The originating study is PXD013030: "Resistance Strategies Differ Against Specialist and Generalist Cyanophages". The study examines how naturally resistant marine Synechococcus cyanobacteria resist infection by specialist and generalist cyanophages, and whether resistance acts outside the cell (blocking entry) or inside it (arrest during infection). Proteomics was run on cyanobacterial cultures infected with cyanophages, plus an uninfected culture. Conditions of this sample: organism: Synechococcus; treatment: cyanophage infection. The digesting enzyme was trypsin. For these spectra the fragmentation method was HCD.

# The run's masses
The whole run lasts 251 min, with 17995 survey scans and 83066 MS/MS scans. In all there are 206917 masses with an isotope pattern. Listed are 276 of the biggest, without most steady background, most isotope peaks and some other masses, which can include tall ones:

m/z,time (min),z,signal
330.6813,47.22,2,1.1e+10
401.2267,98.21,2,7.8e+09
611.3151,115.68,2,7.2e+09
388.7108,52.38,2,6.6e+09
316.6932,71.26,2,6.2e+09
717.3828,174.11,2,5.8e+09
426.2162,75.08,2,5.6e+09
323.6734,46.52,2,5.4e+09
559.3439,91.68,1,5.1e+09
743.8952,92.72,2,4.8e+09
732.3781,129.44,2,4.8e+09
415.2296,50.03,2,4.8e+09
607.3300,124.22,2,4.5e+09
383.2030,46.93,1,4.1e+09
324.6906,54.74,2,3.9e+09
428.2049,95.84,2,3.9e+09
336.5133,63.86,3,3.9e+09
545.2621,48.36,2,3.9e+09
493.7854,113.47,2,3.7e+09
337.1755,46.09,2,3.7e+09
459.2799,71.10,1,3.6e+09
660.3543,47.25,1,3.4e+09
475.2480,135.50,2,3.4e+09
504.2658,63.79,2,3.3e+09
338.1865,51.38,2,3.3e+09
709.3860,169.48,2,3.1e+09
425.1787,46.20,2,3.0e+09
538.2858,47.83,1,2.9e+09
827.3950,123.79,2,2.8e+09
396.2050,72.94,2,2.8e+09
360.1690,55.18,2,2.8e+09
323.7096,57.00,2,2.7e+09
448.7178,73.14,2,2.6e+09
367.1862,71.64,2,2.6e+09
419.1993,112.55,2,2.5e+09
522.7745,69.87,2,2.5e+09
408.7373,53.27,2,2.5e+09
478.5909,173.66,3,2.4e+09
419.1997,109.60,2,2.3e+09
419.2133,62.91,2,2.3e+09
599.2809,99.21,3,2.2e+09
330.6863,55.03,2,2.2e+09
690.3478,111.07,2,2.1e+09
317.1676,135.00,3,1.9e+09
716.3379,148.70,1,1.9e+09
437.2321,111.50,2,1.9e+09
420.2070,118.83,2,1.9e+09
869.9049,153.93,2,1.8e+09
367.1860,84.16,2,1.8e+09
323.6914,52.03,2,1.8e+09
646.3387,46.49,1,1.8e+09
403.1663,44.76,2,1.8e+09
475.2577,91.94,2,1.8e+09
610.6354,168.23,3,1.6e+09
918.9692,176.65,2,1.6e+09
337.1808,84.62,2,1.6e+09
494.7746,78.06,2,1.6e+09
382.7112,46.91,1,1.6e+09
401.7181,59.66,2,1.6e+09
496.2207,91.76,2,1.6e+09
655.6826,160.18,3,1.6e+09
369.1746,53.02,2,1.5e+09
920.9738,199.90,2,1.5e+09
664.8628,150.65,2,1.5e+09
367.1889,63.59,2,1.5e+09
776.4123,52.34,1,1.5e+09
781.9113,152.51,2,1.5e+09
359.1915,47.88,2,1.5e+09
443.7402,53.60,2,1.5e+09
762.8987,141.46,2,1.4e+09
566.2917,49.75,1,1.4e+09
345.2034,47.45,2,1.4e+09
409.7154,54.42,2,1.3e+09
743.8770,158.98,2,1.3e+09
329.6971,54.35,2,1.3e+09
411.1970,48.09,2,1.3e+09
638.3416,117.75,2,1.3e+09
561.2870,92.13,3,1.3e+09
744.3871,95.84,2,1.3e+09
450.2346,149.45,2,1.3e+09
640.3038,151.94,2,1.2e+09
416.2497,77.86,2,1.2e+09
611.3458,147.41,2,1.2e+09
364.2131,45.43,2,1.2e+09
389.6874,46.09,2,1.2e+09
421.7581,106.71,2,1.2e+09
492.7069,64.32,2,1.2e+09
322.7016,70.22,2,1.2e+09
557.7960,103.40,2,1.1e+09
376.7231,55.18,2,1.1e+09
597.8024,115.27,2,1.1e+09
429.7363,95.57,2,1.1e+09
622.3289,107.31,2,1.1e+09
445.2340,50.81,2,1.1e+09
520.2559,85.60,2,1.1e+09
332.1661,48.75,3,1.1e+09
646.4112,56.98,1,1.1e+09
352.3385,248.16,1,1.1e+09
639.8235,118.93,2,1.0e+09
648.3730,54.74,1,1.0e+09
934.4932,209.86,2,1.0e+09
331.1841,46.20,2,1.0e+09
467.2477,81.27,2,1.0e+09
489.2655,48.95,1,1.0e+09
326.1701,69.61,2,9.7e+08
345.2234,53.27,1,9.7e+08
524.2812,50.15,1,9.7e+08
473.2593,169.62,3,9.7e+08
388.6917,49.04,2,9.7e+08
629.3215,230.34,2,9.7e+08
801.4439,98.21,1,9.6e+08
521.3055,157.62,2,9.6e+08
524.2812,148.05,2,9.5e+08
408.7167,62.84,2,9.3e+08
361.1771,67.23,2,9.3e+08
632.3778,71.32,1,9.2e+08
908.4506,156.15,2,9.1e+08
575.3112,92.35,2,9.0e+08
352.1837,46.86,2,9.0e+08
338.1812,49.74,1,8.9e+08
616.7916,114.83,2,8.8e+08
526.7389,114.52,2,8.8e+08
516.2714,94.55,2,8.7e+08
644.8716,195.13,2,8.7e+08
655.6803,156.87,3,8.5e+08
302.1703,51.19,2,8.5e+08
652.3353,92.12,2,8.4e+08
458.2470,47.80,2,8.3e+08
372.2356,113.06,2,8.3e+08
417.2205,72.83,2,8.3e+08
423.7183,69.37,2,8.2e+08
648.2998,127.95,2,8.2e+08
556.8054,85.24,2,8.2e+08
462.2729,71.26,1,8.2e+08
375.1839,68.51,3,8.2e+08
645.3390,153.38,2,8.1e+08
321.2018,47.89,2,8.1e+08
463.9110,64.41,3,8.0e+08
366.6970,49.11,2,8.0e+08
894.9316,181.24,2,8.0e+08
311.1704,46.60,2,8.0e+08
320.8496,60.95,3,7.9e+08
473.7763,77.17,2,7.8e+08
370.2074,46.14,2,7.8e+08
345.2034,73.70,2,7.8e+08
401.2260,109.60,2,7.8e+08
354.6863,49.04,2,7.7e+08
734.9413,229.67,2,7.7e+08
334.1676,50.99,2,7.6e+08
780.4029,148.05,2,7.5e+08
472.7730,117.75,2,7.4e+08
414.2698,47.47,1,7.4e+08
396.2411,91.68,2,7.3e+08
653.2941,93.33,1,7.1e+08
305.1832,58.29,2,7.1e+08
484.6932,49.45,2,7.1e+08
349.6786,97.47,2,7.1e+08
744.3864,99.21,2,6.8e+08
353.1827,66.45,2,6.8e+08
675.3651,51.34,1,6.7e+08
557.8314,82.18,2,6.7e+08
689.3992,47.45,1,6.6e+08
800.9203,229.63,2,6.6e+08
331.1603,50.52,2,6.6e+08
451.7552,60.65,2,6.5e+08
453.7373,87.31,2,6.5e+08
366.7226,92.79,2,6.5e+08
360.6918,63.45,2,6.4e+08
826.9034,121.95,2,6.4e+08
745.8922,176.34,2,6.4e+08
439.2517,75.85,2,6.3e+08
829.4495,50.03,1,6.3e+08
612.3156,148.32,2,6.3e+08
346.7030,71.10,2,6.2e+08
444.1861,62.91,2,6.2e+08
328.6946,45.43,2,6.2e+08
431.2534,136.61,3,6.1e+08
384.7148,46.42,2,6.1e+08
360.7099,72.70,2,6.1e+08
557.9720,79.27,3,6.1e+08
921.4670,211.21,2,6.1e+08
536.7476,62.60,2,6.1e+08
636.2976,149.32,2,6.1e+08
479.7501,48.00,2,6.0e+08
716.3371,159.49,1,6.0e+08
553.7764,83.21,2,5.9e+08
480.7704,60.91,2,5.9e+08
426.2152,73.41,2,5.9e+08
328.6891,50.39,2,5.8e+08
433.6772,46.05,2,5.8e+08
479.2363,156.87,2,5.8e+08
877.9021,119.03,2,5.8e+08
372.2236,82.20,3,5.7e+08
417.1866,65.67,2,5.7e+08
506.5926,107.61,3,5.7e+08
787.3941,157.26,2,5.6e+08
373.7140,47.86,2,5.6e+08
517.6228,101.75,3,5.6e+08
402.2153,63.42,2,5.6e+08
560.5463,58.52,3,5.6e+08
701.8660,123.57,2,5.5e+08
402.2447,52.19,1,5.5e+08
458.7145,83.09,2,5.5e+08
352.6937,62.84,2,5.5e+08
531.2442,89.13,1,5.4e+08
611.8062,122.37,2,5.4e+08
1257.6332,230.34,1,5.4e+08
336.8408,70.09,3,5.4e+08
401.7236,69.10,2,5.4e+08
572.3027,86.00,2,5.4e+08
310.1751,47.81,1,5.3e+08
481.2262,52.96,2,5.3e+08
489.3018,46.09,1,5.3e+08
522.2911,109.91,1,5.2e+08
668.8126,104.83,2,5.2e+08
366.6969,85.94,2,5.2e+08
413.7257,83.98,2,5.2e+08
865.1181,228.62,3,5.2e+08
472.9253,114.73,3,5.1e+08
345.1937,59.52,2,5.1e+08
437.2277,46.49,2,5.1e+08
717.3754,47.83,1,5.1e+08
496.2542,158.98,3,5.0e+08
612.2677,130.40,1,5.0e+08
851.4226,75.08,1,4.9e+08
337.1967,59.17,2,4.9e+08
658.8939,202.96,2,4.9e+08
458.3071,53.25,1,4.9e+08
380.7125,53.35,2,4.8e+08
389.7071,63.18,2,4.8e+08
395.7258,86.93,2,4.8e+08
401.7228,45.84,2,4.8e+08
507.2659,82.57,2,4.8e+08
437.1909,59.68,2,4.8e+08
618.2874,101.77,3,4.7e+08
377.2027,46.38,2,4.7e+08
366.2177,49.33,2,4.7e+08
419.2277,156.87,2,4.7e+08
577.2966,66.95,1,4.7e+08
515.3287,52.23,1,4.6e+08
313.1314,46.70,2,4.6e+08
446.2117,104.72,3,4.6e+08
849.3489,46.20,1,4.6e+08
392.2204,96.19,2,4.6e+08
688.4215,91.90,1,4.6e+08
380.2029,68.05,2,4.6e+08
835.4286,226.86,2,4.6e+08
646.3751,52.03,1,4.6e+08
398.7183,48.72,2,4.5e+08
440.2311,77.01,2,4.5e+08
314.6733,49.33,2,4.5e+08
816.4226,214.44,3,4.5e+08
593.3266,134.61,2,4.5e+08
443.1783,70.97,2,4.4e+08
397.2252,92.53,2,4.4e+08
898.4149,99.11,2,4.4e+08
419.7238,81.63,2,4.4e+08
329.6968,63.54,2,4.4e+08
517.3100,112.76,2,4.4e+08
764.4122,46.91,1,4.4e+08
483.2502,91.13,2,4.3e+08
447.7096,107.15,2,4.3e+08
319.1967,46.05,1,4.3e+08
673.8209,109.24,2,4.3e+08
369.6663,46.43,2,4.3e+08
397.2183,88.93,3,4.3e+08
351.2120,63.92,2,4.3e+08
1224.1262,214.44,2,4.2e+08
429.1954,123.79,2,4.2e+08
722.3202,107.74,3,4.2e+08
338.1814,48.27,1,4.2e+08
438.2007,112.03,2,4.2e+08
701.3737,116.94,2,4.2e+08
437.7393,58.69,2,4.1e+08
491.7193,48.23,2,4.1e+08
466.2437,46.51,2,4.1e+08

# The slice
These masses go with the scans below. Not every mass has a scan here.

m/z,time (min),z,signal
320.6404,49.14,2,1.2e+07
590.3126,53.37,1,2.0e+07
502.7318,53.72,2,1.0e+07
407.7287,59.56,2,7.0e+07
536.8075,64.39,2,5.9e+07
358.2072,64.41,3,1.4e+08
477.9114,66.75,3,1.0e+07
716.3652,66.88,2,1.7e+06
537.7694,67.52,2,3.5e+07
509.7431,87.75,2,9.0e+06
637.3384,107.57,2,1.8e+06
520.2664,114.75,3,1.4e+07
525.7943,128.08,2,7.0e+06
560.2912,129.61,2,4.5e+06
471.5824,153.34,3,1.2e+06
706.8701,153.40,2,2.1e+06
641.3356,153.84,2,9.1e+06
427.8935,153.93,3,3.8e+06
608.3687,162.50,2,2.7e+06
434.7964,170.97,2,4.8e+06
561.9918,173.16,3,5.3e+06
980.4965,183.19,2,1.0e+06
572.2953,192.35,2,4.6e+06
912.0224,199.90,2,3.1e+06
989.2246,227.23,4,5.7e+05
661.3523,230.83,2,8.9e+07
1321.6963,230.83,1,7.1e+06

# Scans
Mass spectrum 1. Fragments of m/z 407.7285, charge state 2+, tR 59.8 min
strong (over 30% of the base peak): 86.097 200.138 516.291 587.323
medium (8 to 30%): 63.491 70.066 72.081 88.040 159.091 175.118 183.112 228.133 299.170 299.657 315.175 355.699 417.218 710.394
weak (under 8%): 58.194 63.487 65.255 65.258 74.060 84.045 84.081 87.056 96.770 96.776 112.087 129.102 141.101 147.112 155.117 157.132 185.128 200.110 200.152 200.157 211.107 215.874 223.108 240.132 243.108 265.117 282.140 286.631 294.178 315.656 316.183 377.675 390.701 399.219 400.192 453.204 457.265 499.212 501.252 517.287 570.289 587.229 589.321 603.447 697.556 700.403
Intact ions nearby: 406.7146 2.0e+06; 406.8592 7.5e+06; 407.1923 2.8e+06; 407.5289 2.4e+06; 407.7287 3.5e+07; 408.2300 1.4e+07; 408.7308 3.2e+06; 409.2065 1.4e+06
Peak identities: 72.081 [imm V], 84.045 [imm Q-NH3], 86.097 [imm L/I], 87.056 [a1], 112.087 [imm R-NH3], 157.132 [internal-LA-CO], 175.118 [y1], 185.128 [internal-LA], 200.138 [a2], 211.107 [b2-NH3], 228.133 [b2], 243.108 [internal-NQ], 282.140 [b3-NH3], 299.170 [b3], 399.219 [prec-NH3 2+], 400.192 [y3-NH3], 417.218 [y3], 516.291 [y4], 587.323 [y5], 700.403 [y6]
Shortlist:
1. NLAVNQR (probable, 95%)

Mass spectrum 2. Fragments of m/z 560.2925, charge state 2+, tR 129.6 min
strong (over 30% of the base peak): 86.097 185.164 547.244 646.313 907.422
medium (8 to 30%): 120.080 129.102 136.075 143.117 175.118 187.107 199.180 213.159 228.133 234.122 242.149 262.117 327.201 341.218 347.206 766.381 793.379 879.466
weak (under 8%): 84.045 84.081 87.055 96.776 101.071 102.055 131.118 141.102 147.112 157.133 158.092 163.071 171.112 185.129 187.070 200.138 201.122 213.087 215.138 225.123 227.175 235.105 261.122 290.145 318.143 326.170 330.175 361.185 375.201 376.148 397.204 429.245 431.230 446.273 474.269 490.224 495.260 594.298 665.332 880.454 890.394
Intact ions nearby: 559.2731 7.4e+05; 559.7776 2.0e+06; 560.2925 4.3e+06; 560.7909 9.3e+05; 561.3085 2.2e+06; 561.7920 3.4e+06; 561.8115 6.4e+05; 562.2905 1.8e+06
Peak identities: 84.045 [imm E-H2O], 86.097 [imm L/I], 87.055 [imm N], 102.055 [imm E], 120.080 [imm F], 158.092 [y1-NH3], 175.118 [y1], 185.164 [a2], 200.138 [internal-IN-CO], 213.159 [b2], 228.133 [internal-IN], 234.122 [internal-NF-CO], 262.117 [internal-NF], 290.145 [y2], 327.201 [b3], 361.185 [internal-NFV], 375.201 [internal-INF], 446.273 [a4], 474.269 [b4], 490.224 [y4], 547.244 [y5], 646.313 [y6], 793.379 [y7], 890.394 [y8-NH3], 907.422 [y8]
Shortlist:
1. VINFVGAEDR (secure, 99%)

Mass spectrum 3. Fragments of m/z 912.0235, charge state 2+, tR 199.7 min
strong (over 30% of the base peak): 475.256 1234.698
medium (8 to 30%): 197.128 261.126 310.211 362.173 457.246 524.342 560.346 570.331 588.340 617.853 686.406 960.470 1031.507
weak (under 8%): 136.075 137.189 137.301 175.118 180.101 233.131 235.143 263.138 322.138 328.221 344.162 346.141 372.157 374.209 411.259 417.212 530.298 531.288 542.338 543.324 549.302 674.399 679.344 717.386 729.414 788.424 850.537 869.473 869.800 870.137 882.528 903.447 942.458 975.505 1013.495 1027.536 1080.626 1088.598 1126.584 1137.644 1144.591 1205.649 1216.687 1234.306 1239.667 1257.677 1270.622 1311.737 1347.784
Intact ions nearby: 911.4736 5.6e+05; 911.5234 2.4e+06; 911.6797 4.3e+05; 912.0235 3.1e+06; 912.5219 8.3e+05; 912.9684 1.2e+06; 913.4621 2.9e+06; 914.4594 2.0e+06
Peak identities: 197.128 [b2-H2O], 233.131 [internal-LM(ox)-CO], 261.126 [internal-LM(ox)], 310.211 [b3-H2O], 328.221 [b3], 344.162 [internal-TLM(ox)-H2O], 362.173 [internal-TLM(ox)], 374.209 [internal-LM(ox)I], 411.259 [b4-CH4SO], 457.246 [b4-H2O], 475.256 [b4], 524.342 [b5-CH4SO], 549.302 [internal-PGPTPV], 560.346 [a5], 570.331 [b5-H2O], 588.340 [b5], 617.853 [y12 2+], 674.399 [y13 2+], 686.406 [y6], 882.528 [y8], 1080.626 [y10], 1137.644 [y11], 1216.687 [y12-H2O], 1234.698 [y12], 1347.784 [y13]
Shortlist:
1. LTLM(ox)IPGPTPVPETVLK as its M+1 isotope (probable, 90%)

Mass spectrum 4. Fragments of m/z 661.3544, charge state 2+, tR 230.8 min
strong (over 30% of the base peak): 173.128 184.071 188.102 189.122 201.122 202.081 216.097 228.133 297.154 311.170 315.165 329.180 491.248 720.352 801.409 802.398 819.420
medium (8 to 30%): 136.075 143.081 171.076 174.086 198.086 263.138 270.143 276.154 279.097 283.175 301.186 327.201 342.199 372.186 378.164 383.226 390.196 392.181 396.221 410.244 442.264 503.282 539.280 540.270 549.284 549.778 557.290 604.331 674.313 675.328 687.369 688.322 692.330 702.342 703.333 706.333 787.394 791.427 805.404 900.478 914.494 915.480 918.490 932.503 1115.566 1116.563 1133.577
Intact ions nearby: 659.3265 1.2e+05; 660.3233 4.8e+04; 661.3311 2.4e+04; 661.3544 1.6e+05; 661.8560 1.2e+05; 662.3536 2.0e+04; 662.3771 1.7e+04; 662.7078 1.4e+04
Peak identities: 136.075 [imm Y], 173.128 [internal-SL-CO], 174.086 [internal-NS-CO], 184.071 [internal-NS-H2O], 188.102 [a2], 189.122 [y2], 198.086 [b2-H2O], 201.122 [internal-SL], 202.081 [internal-NS], 216.097 [b2], 228.133 [internal-IN], 263.138 [internal-YV], 276.154 [y3], 279.097 [internal-DY], 297.154 [internal-INS-H2O], 301.186 [a3], 311.170 [b3-H2O], 315.165 [internal-INS], 327.201 [internal-VIN], 329.180 [b3], 342.199 [internal-LLD], 372.186 [y4-H2O], 378.164 [internal-DYV], 390.196 [y4], 392.181 [internal-LDY], 442.264 [b4], 491.248 [internal-LDYV], 503.282 [y5], 539.280 [b5-H2O], 557.290 [b5], 702.342 [b6-H2O], 703.333 [b6-NH3], 720.352 [b6], 791.427 [a7], 801.409 [b7-H2O], 802.398 [b7-NH3], 819.420 [b7], 914.494 [b8-H2O], 915.480 [b8-NH3], 932.503 [b8], 1115.566 [b10-H2O], 1116.563 [b10-H2O 13C], 1133.577 [b10]
Shortlist:
1. NTLLDYVINSLG (secure, 99%)

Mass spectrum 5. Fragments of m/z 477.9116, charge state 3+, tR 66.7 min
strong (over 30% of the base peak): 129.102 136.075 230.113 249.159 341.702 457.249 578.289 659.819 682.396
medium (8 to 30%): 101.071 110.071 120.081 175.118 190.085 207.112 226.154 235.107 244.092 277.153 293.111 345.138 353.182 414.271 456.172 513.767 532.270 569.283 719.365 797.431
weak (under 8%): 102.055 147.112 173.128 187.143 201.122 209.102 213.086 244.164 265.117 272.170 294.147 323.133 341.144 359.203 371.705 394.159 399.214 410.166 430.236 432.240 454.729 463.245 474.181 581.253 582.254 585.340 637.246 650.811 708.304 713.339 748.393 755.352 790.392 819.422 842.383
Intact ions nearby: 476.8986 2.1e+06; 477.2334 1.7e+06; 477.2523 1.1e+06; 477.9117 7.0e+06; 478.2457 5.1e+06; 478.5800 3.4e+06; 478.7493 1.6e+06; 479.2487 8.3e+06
Peak identities: 101.071 [imm Q], 102.055 [imm E], 136.075 [imm Y], 175.118 [y1], 213.086 [internal-DP], 226.154 [internal-PK], 230.113 [internal-TQ], 244.092 [internal-QD], 249.159 [a2], 265.117 [internal-YE-CO], 277.153 [b2], 293.111 [internal-YE], 341.144 [internal-QDP], 341.702 [y6 2+], 345.138 [internal-TQD], 394.159 [internal-YET], 399.214 [y7 2+], 454.729 [y8-NH3 2+], 457.249 [y4], 463.245 [y8 2+], 474.181 [internal-ETQD], 513.767 [y9 2+], 569.283 [y10-H2O 2+], 578.289 [y10 2+], 585.340 [y5], 650.811 [y11-H2O 2+], 659.819 [y11 2+], 682.396 [y6]
Shortlist:
1. LYETQDPKPGQR (secure, 99%)

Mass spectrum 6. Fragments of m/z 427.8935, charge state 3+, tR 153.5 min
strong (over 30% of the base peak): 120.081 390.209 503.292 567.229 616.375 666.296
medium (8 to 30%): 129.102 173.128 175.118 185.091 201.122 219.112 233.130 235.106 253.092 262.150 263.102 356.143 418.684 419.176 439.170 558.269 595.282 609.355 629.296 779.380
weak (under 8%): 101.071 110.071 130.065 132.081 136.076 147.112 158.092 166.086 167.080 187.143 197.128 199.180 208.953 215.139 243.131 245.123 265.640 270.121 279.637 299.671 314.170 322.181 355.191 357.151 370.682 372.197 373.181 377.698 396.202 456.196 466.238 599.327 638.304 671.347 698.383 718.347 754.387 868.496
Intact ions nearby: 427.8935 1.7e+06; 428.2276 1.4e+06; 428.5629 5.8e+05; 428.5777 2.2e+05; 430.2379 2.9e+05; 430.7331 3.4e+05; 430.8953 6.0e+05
Peak identities: 101.071 [imm Q], 110.071 [imm H], 158.092 [y1-NH3], 175.118 [y1], 245.123 [y2-NH3], 253.092 [b2], 262.150 [y2], 372.197 [y3-H2O], 373.181 [y3-NH3], 390.209 [y3], 439.170 [b3], 503.292 [y4], 567.229 [b4], 616.375 [y5], 638.304 [a5], 666.296 [b5], 779.380 [b6]
Shortlist:
1. DHWQVLLQSR (secure, 99%)

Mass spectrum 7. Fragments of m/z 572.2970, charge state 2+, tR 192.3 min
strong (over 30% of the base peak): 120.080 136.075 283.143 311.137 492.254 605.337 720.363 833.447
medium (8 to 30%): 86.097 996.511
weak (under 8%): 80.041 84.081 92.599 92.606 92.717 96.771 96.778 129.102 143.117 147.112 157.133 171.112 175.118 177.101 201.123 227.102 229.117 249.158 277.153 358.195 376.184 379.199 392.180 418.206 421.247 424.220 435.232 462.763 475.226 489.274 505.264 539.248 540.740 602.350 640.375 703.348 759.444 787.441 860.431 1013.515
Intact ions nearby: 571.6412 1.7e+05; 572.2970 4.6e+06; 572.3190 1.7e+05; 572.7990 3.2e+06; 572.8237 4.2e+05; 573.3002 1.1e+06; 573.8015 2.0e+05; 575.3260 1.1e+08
Peak identities: 86.097 [imm L/I], 120.080 [imm F], 136.075 [imm Y], 143.117 [internal-LG-CO], 171.112 [internal-LG], 175.118 [y1], 201.123 [internal-LD-CO], 229.117 [internal-LD], 249.158 [internal-YL-CO], 277.153 [internal-YL], 283.143 [a2], 311.137 [b2], 392.180 [internal-YLD], 418.206 [y3-NH3], 424.220 [b3], 435.232 [y3], 475.226 [y4-NH3], 492.254 [y4], 505.264 [internal-YLDL], 539.248 [b4], 605.337 [y5], 720.363 [y6], 833.447 [y7], 996.511 [y8]
Shortlist:
1. FYLDLGPYR (secure, 99%)

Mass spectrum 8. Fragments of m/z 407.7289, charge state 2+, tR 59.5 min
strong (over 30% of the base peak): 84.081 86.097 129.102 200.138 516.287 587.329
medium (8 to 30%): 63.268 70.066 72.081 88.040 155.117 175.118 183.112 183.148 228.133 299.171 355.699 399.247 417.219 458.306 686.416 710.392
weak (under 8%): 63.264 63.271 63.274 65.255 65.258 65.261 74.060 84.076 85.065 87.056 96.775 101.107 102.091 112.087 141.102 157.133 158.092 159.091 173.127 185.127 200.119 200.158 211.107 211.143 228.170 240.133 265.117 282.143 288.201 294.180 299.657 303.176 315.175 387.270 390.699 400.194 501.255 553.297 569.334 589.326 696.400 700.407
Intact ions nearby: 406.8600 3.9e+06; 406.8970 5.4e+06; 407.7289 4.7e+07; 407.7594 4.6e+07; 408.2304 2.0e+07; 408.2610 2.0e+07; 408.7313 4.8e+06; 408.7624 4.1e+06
Same precursor as scan 1 and at about the same time. Recurring here: that scan's b2, b3, y1, y3, y4, y5 and y6.
Peak identities: 72.081 [imm V], 86.097 [imm L/I], 87.056 [a1], 112.087 [imm R-NH3], 157.133 [internal-LA-CO], 158.092 [y1-NH3], 175.118 [y1], 185.127 [internal-LA], 200.138 [a2], 211.107 [b2-NH3], 228.133 [b2], 282.143 [b3-NH3], 299.171 [b3], 303.176 [y2], 400.194 [y3-NH3], 417.219 [y3], 516.287 [y4], 587.329 [y5], 700.407 [y6]
Shortlist:
1. NLAVNQR (secure, 99%)

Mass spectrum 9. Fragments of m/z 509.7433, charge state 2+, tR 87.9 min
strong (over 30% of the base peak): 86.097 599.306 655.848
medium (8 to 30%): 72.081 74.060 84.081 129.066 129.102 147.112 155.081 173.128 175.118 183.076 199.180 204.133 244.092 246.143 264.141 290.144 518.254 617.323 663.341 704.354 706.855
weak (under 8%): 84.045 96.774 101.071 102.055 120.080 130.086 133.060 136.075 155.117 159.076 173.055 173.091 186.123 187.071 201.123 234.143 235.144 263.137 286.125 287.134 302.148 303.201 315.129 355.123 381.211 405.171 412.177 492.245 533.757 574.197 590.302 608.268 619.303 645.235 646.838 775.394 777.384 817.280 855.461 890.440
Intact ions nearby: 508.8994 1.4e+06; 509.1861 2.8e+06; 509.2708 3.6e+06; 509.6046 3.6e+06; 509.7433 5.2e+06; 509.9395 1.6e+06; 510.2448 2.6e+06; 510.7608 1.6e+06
Peak identities: 72.081 [imm V], 86.097 [imm L/I], 101.071 [a2], 129.066 [b2], 159.076 [internal-AS], 173.055 [internal-GD], 175.118 [y1], 187.071 [internal-DA], 244.092 [b3], 287.134 [a4], 290.144 [y2], 315.129 [b4], 405.171 [y3], 518.254 [y4], 599.306 [y5-H2O], 617.323 [y5], 704.354 [y6], 775.394 [y7]
Shortlist:
1. AGDASVLDDR (secure, 99%)

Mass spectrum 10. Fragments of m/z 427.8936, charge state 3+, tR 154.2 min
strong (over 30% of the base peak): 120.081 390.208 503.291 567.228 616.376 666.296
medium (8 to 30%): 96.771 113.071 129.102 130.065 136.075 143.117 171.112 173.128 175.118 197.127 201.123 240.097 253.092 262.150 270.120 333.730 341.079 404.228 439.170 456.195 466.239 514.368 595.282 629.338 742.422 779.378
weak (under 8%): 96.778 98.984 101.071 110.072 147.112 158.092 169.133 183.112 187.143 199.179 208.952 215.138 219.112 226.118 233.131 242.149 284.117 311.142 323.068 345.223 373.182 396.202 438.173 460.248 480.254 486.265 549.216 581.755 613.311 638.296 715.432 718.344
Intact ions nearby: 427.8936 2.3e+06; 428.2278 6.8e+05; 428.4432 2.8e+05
The same precursor as scan 6. Shared peaks include scan 6's b4, b5, b6, y1, y2, y3, y4 and y5.
Peak identities: 101.071 [imm Q], 110.072 [imm H], 158.092 [y1-NH3], 175.118 [y1], 242.149 [internal-LQ], 253.092 [b2], 262.150 [y2], 284.117 [b4 2+], 373.182 [y3-NH3], 390.208 [y3], 439.170 [b3], 486.265 [y4-NH3], 503.291 [y4], 549.216 [b4-H2O], 567.228 [b4], 616.376 [y5], 666.296 [b5], 779.378 [b6]
Shortlist:
1. DHWQVLLQSR (secure, 99%)

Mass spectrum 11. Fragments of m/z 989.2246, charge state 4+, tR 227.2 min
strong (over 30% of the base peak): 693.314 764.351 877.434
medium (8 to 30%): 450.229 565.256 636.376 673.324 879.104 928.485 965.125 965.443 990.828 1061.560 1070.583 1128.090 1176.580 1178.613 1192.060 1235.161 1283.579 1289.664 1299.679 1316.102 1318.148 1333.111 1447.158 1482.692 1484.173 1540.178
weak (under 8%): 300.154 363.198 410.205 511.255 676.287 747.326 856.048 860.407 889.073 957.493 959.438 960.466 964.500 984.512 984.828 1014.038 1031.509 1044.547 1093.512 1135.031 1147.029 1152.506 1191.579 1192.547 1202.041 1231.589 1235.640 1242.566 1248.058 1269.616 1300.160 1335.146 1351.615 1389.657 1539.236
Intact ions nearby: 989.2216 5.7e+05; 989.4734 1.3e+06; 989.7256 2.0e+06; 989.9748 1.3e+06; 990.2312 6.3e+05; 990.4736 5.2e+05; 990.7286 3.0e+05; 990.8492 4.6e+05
Peak identities: 300.154 [internal-LDA], 363.198 [y3], 410.205 [b3], 450.229 [y4], 511.255 [b4], 565.256 [y5], 676.287 [y6-NH3], 693.314 [y6], 747.326 [y7-NH3], 764.351 [y7], 856.048 [b23 3+], 860.407 [y8-NH3], 877.434 [y8], 889.073 [b24 3+], 965.125 [b26 3+], 1044.547 [y10-NH3], 1061.560 [y10], 1147.029 [b20 2+], 1176.580 [y11], 1231.589 [b34 3+], 1248.058 [b22 2+], 1283.579 [b23 2+], 1289.664 [y12], 1300.160 [y24-H2O 2+], 1333.111 [b24 2+], 1389.657 [b25 2+], 1447.158 [b26 2+], 1482.692 [b27 2+], 1539.236 [b28 2+]
Shortlist:
1. YVFTSESVTEGHPDKIC(cam)DQVSDAVLDALLAQDSTSR (probable, 90%)

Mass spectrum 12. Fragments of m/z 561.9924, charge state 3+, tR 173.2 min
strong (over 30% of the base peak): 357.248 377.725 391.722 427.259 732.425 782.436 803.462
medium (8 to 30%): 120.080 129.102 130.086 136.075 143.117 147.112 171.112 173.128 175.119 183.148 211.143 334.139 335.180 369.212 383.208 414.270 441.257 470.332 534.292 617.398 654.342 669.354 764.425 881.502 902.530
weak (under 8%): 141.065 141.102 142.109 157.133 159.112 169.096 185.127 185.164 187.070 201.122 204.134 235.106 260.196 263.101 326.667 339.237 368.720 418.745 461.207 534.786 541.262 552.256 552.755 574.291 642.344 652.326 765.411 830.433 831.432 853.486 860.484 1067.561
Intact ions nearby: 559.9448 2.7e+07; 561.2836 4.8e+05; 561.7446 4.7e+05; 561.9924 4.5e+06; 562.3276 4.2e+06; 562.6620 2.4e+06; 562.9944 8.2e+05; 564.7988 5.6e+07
Peak identities: 120.080 [imm F], 129.102 [y1-H2O], 130.086 [y1-NH3], 143.117 [internal-VA-CO], 147.112 [y1], 171.112 [internal-VA], 183.148 [internal-LP-CO], 187.070 [internal-AD], 211.143 [internal-LP], 235.106 [internal-DF-CO], 260.196 [y2], 263.101 [internal-DF], 326.667 [b5-NH3 2+], 334.139 [internal-ADF], 335.180 [b5 2+], 339.237 [y3-H2O], 357.248 [y3], 383.208 [b6-NH3 2+], 391.722 [b6 2+], 441.257 [b7 2+], 470.332 [y4], 534.292 [b9 2+], 617.398 [y5], 652.326 [b5-NH3], 669.354 [b5], 732.425 [y6], 764.425 [b6-H2O], 765.411 [b6-NH3], 782.436 [b6], 803.462 [y7], 881.502 [b7], 902.530 [y8], 1067.561 [b9]
Shortlist:
1. (cam)-KPKEELVADFLPLK (uncertain, 45%)
2. KPK(cam)EELVADFLPLK (outside chance, 10%)
3. K(cam)PKEELVADFLPLK (outside chance, 10%)
4. other (outside chance, 35%)

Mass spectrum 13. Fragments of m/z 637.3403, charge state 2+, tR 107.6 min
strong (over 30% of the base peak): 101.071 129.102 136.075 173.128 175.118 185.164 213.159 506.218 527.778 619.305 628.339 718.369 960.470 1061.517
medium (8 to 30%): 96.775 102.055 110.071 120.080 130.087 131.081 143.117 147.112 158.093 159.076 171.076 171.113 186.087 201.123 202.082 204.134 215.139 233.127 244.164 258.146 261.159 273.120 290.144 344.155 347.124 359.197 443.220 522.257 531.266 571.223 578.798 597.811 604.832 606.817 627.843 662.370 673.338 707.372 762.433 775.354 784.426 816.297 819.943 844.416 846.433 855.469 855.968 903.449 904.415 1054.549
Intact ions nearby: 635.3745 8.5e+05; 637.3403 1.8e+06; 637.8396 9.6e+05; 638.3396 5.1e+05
Peak identities: 101.071 [imm Q], 102.055 [imm E], 131.081 [internal-TG-CO], 158.093 [y1-NH3], 159.076 [internal-TG], 173.128 [internal-IS-CO], 175.118 [y1], 185.164 [a2], 186.087 [internal-GQ], 201.123 [internal-IS], 213.159 [b2], 215.139 [internal-LT], 273.120 [y2-NH3], 290.144 [y2], 344.155 [internal-TGGQ], 443.220 [y8-H2O 2+], 506.218 [y4], 522.257 [y10-H2O 2+], 531.266 [y10 2+], 578.798 [y11-H2O 2+], 619.305 [y5], 628.339 [prec-H2O 2+], 718.369 [y6], 846.433 [y7], 903.449 [y8], 960.470 [y9], 1061.517 [y10]
Shortlist:
1. VLTGGQVISEDR (secure, 99%)

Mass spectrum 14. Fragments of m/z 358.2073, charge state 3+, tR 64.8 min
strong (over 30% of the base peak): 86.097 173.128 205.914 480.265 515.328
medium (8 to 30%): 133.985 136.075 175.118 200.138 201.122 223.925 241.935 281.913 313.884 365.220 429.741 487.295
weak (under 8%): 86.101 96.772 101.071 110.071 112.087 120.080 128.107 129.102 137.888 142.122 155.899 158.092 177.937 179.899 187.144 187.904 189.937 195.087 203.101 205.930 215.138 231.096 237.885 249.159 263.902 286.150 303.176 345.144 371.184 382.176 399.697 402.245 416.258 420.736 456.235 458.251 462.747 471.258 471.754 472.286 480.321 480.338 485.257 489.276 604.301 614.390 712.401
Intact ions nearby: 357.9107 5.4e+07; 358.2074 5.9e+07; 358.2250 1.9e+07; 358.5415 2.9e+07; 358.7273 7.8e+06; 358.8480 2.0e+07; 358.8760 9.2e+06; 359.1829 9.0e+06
Peak identities: 86.097 [imm L/I], 112.087 [imm R-NH3], 158.092 [y1-NH3], 175.118 [y1], 187.144 [a2], 215.138 [b2], 365.220 [y6 2+], 420.736 [y7-H2O 2+], 429.741 [y7 2+], 471.258 [y8-H2O 2+], 471.754 [y8-NH3 2+], 472.286 [y4], 480.265 [y8 2+], 712.401 [y6-NH3]
Shortlist:
1. ITETRPLSR (probable, 85%)
2. other (outside chance, 15%)

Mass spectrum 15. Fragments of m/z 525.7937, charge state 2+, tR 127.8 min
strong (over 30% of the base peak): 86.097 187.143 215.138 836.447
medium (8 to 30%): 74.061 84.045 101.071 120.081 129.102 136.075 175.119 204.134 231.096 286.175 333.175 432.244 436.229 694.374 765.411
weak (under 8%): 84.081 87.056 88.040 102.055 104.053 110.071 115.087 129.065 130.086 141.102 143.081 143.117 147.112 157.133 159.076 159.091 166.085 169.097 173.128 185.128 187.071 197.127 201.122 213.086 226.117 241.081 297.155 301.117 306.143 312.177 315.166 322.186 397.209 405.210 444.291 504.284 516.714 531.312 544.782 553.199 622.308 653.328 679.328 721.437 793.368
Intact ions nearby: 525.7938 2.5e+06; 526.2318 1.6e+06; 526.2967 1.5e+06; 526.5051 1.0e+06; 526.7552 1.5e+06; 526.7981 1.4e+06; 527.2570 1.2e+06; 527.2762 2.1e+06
Peak identities: 74.061 [a1], 84.045 [imm E-H2O], 84.081 [imm K-NH3], 86.097 [imm L/I], 102.055 [imm E], 115.087 [internal-AA-CO], 129.102 [y1-H2O], 130.086 [y1-NH3], 136.075 [imm Y], 143.081 [internal-AA], 147.112 [y1], 157.133 [internal-LA-CO], 159.076 [internal-EG-CO], 185.128 [internal-LA], 187.071 [internal-EG], 187.143 [a2], 197.127 [b2-H2O], 204.134 [y2], 215.138 [b2], 286.175 [b3], 306.143 [internal-AAY], 315.166 [y3-H2O], 333.175 [y3], 405.210 [internal-AAYV], 432.244 [y4], 531.312 [y5], 694.374 [y6], 765.411 [y7], 836.447 [y8]
Shortlist:
1. TLAAYVVEGK (secure, 99%)

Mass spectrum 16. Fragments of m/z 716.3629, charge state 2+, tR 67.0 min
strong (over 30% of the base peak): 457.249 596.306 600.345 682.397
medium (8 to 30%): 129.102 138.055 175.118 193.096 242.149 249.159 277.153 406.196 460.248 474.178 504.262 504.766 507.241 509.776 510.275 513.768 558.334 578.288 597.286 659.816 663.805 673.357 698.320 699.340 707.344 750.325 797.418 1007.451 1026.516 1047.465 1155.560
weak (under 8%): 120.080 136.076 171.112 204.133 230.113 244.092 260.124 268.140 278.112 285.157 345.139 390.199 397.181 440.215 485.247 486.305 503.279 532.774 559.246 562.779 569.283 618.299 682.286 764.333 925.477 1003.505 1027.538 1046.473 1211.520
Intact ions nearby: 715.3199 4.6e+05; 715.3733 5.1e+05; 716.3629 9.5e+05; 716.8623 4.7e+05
The same neutral mass as scan 5, in a different charge state and at about the same time. Shared peaks include that scan's b2, y1, y4, y6, y9 2+, y10 2+ and y11 2+.
Peak identities: 136.076 [imm Y], 175.118 [y1], 230.113 [internal-TQ], 244.092 [internal-QD], 249.159 [a2], 277.153 [b2], 345.139 [internal-TQD], 406.196 [b3], 440.215 [y4-NH3], 457.249 [y4], 474.178 [internal-ETQD], 504.766 [y9-H2O 2+], 507.241 [b4], 513.768 [y9 2+], 569.283 [y10-H2O 2+], 578.288 [y10 2+], 659.816 [y11 2+], 682.397 [y6], 707.344 [prec-H2O 2+], 750.325 [b6], 797.418 [y7], 925.477 [y8], 1026.516 [y9], 1155.560 [y10]
Shortlist:
1. LYETQDPKPGQR (secure, 99%)

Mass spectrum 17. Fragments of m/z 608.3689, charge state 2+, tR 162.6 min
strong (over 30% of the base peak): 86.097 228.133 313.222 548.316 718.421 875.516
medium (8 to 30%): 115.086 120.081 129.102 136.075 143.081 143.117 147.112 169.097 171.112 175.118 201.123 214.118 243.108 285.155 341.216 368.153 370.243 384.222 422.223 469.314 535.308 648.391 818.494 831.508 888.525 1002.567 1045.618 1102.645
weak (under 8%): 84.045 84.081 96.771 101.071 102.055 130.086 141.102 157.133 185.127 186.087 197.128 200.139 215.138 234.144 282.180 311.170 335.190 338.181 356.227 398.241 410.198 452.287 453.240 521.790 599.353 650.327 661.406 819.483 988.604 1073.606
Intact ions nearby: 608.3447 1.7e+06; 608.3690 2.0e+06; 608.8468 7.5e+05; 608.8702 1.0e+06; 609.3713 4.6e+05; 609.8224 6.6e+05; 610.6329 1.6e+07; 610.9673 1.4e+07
Peak identities: 84.081 [imm K-NH3], 86.097 [imm L/I], 129.102 [y1-H2O], 130.086 [y1-NH3], 143.117 [a2], 147.112 [y1], 157.133 [internal-AI-CO], 171.112 [b2], 185.127 [internal-AI], 200.139 [a3], 201.123 [internal-IS], 228.133 [b3], 234.144 [y2], 285.155 [internal-GGLG], 313.222 [a4], 335.190 [y3], 341.216 [b4], 370.243 [a5], 398.241 [b5], 422.223 [y4], 535.308 [y5], 648.391 [y6], 818.494 [y8], 875.516 [y9], 988.604 [y10], 1045.618 [y11], 1102.645 [y12]
Shortlist:
1. LGGLGVAIISTSK (secure, 99%)

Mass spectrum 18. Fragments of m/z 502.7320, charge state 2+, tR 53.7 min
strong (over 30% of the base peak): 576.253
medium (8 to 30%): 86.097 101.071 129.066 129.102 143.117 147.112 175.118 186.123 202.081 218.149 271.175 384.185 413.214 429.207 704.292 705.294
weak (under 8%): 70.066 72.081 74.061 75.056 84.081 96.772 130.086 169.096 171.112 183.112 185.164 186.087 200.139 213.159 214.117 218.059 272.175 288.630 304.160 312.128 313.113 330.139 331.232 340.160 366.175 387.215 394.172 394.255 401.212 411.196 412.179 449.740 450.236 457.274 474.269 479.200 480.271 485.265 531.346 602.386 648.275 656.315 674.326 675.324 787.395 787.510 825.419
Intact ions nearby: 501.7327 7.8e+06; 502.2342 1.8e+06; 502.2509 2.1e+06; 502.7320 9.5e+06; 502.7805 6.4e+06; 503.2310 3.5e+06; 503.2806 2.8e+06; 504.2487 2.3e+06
Peak identities: no ion series assigned
Shortlist: unassigned

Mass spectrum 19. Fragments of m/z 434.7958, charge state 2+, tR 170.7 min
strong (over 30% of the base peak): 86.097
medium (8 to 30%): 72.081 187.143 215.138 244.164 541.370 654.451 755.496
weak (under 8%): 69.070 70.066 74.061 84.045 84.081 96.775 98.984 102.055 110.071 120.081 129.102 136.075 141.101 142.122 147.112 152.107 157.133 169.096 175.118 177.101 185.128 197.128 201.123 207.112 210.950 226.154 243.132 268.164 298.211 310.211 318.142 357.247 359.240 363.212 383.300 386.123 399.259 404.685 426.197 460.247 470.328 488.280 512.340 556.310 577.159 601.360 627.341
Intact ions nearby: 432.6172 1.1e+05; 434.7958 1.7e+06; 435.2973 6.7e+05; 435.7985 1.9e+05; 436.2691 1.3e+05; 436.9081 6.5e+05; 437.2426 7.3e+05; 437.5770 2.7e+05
Peak identities: 70.066 [imm P], 74.061 [imm T], 84.081 [imm K-NH3], 86.097 [imm L/I], 129.102 [y1-H2O], 147.112 [y1], 157.133 [internal-LA-CO], 185.128 [internal-LA], 187.143 [a2], 197.128 [b2-H2O], 215.138 [b2], 226.154 [y2-H2O], 244.164 [y2], 298.211 [internal-LAL], 310.211 [b3-H2O], 357.247 [y3], 399.259 [b4], 470.328 [y4], 512.340 [b5], 541.370 [y5], 654.451 [y6], 755.496 [y7]
Shortlist:
1. ITLALLPK (favoured, 70%)
2. LTLALLPK (outside chance, 30%)

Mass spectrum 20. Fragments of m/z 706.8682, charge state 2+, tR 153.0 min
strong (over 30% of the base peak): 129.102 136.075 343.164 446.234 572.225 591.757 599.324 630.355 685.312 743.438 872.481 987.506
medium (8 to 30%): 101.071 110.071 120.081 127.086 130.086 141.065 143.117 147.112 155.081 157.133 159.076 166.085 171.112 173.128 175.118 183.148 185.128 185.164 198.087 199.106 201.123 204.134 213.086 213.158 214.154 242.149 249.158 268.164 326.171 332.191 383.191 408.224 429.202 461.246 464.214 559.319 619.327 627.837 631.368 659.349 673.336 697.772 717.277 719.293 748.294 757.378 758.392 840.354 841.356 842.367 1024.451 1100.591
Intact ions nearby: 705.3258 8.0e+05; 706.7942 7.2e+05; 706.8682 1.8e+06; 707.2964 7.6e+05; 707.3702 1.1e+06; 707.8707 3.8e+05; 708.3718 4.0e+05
Peak identities: 101.071 [imm Q], 129.102 [y1-H2O], 130.086 [y1-NH3], 141.065 [b2-H2O], 147.112 [y1], 159.076 [b2], 198.087 [b3-H2O], 268.164 [internal-GPL], 326.171 [internal-PLD], 332.191 [y3], 383.191 [internal-GPLD], 408.224 [b5-H2O], 446.234 [y4], 559.319 [y5], 599.324 [y11 2+], 619.327 [y12-NH3 2+], 627.837 [y12 2+], 630.355 [y6], 743.438 [y7], 872.481 [y8], 987.506 [y9], 1100.591 [y10]
Shortlist:
1. GTGPLDELAINGQK (secure, 99%)

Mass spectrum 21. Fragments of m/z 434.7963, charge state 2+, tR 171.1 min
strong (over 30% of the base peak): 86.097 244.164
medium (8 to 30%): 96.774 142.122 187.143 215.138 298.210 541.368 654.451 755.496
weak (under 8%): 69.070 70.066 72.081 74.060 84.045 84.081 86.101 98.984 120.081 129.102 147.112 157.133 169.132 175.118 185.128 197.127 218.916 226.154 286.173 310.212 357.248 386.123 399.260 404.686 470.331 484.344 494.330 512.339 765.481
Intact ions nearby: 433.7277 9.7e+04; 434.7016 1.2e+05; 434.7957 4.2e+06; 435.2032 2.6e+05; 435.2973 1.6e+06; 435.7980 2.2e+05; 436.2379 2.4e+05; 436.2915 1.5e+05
Peak identities: 70.066 [imm P], 74.060 [imm T], 84.081 [imm K-NH3], 86.097 [imm L/I], 129.102 [y1-H2O], 147.112 [y1], 157.133 [internal-LA-CO], 185.128 [internal-LA], 187.143 [a2], 197.127 [b2-H2O], 215.138 [b2], 226.154 [y2-H2O], 244.164 [y2], 286.173 [internal-TLA], 298.210 [internal-LAL], 310.212 [b3-H2O], 357.248 [y3], 399.260 [b4], 470.331 [y4], 484.344 [a5], 494.330 [b5-H2O], 512.339 [b5], 541.368 [y5], 654.451 [y6], 755.496 [y7]
Shortlist:
1. ITLALLPK (favoured, 70%)
2. LTLALLPK (outside chance, 30%)

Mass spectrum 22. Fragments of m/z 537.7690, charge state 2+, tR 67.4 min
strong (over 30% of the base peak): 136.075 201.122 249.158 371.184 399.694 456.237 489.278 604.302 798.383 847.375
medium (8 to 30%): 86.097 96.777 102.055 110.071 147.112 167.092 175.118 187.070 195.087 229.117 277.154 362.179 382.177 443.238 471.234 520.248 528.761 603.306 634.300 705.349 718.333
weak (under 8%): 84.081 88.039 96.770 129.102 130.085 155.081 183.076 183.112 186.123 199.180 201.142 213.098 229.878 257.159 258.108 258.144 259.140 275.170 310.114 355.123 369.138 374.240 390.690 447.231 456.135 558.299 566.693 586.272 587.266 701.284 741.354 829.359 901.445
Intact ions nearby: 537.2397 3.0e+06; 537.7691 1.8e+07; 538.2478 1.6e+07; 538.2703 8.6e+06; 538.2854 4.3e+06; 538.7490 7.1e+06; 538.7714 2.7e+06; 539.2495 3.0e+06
Peak identities: no ion series assigned
Shortlist: no confident match

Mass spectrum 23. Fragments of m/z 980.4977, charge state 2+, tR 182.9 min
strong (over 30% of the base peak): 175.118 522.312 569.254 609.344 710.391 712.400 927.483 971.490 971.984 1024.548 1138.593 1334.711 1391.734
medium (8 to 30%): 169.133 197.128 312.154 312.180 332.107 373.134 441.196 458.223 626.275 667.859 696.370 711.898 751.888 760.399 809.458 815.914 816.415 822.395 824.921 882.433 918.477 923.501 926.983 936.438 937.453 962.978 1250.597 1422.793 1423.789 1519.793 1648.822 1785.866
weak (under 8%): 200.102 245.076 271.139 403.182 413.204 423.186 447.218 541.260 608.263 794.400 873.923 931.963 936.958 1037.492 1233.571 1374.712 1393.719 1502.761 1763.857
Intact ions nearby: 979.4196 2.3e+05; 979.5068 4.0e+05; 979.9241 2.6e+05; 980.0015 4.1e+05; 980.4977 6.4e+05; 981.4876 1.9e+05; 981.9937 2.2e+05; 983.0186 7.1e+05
Peak identities: 169.133 [a2], 175.118 [y1], 197.128 [b2], 245.076 [internal-DE], 312.154 [b3], 312.180 [y2], 373.134 [internal-DEQ], 413.204 [a4], 423.186 [b4-H2O], 441.196 [b4], 522.312 [y4], 541.260 [a5], 569.254 [b5], 608.263 [b6-H2O], 609.344 [y5], 626.275 [b6], 667.859 [y12 2+], 696.370 [y13 2+], 710.391 [y6], 751.888 [y14-NH3 2+], 760.399 [y14 2+], 794.400 [a8], 809.458 [y7], 815.914 [y15-H2O 2+], 816.415 [y15-H2O 2+ 13C], 822.395 [b8], 824.921 [y15 2+], 873.923 [y16-NH3 2+], 882.433 [y16 2+], 923.501 [y8], 931.963 [y17 2+], 936.438 [b9], 971.490 [prec-H2O 2+], 971.984 [prec-NH3 2+], 1024.548 [y9], 1037.492 [b10], 1138.593 [y10], 1233.571 [b12-NH3], 1250.597 [b12], 1334.711 [y12], 1374.712 [y13-NH3], 1391.734 [y13], 1502.761 [y14-NH3], 1519.793 [y14], 1648.822 [b16], 1763.857 [y16], 1785.866 [b17]
Shortlist:
1. PVDEQGPVNTNVTSPIHR (secure, 99%)

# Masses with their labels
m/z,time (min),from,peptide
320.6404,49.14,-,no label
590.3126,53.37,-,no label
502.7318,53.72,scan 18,no label
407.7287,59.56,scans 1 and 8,NLAVNQR
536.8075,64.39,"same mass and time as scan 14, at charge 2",ITETRPLSR
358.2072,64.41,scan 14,ITETRPLSR
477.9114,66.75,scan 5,LYETQDPKPGQR
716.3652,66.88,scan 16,LYETQDPKPGQR
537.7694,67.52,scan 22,no label
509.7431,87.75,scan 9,AGDASVLDDR
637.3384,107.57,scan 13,VLTGGQVISEDR
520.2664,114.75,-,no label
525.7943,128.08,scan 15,TLAAYVVEGK
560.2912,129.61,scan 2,VINFVGAEDR
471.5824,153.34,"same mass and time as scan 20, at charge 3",GTGPLDELAINGQK
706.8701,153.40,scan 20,GTGPLDELAINGQK
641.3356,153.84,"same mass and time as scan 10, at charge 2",DHWQVLLQSR
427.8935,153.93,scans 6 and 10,DHWQVLLQSR
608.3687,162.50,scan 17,LGGLGVAIISTSK
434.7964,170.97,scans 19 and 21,ITLALLPK (I or L uncertain)
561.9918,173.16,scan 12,(cam)-KPKEELVADFLPLK (only a guess)
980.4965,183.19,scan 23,PVDEQGPVNTNVTSPIHR
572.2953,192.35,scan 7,FYLDLGPYR
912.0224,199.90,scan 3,LTLM(ox)IPGPTPVPETVLK as its M+1 isotope
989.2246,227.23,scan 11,YVFTSESVTEGHPDKIC(cam)DQVSDAVLDALLAQDSTSR
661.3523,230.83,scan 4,NTLLDYVINSLG
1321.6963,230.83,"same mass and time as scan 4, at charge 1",NTLLDYVINSLG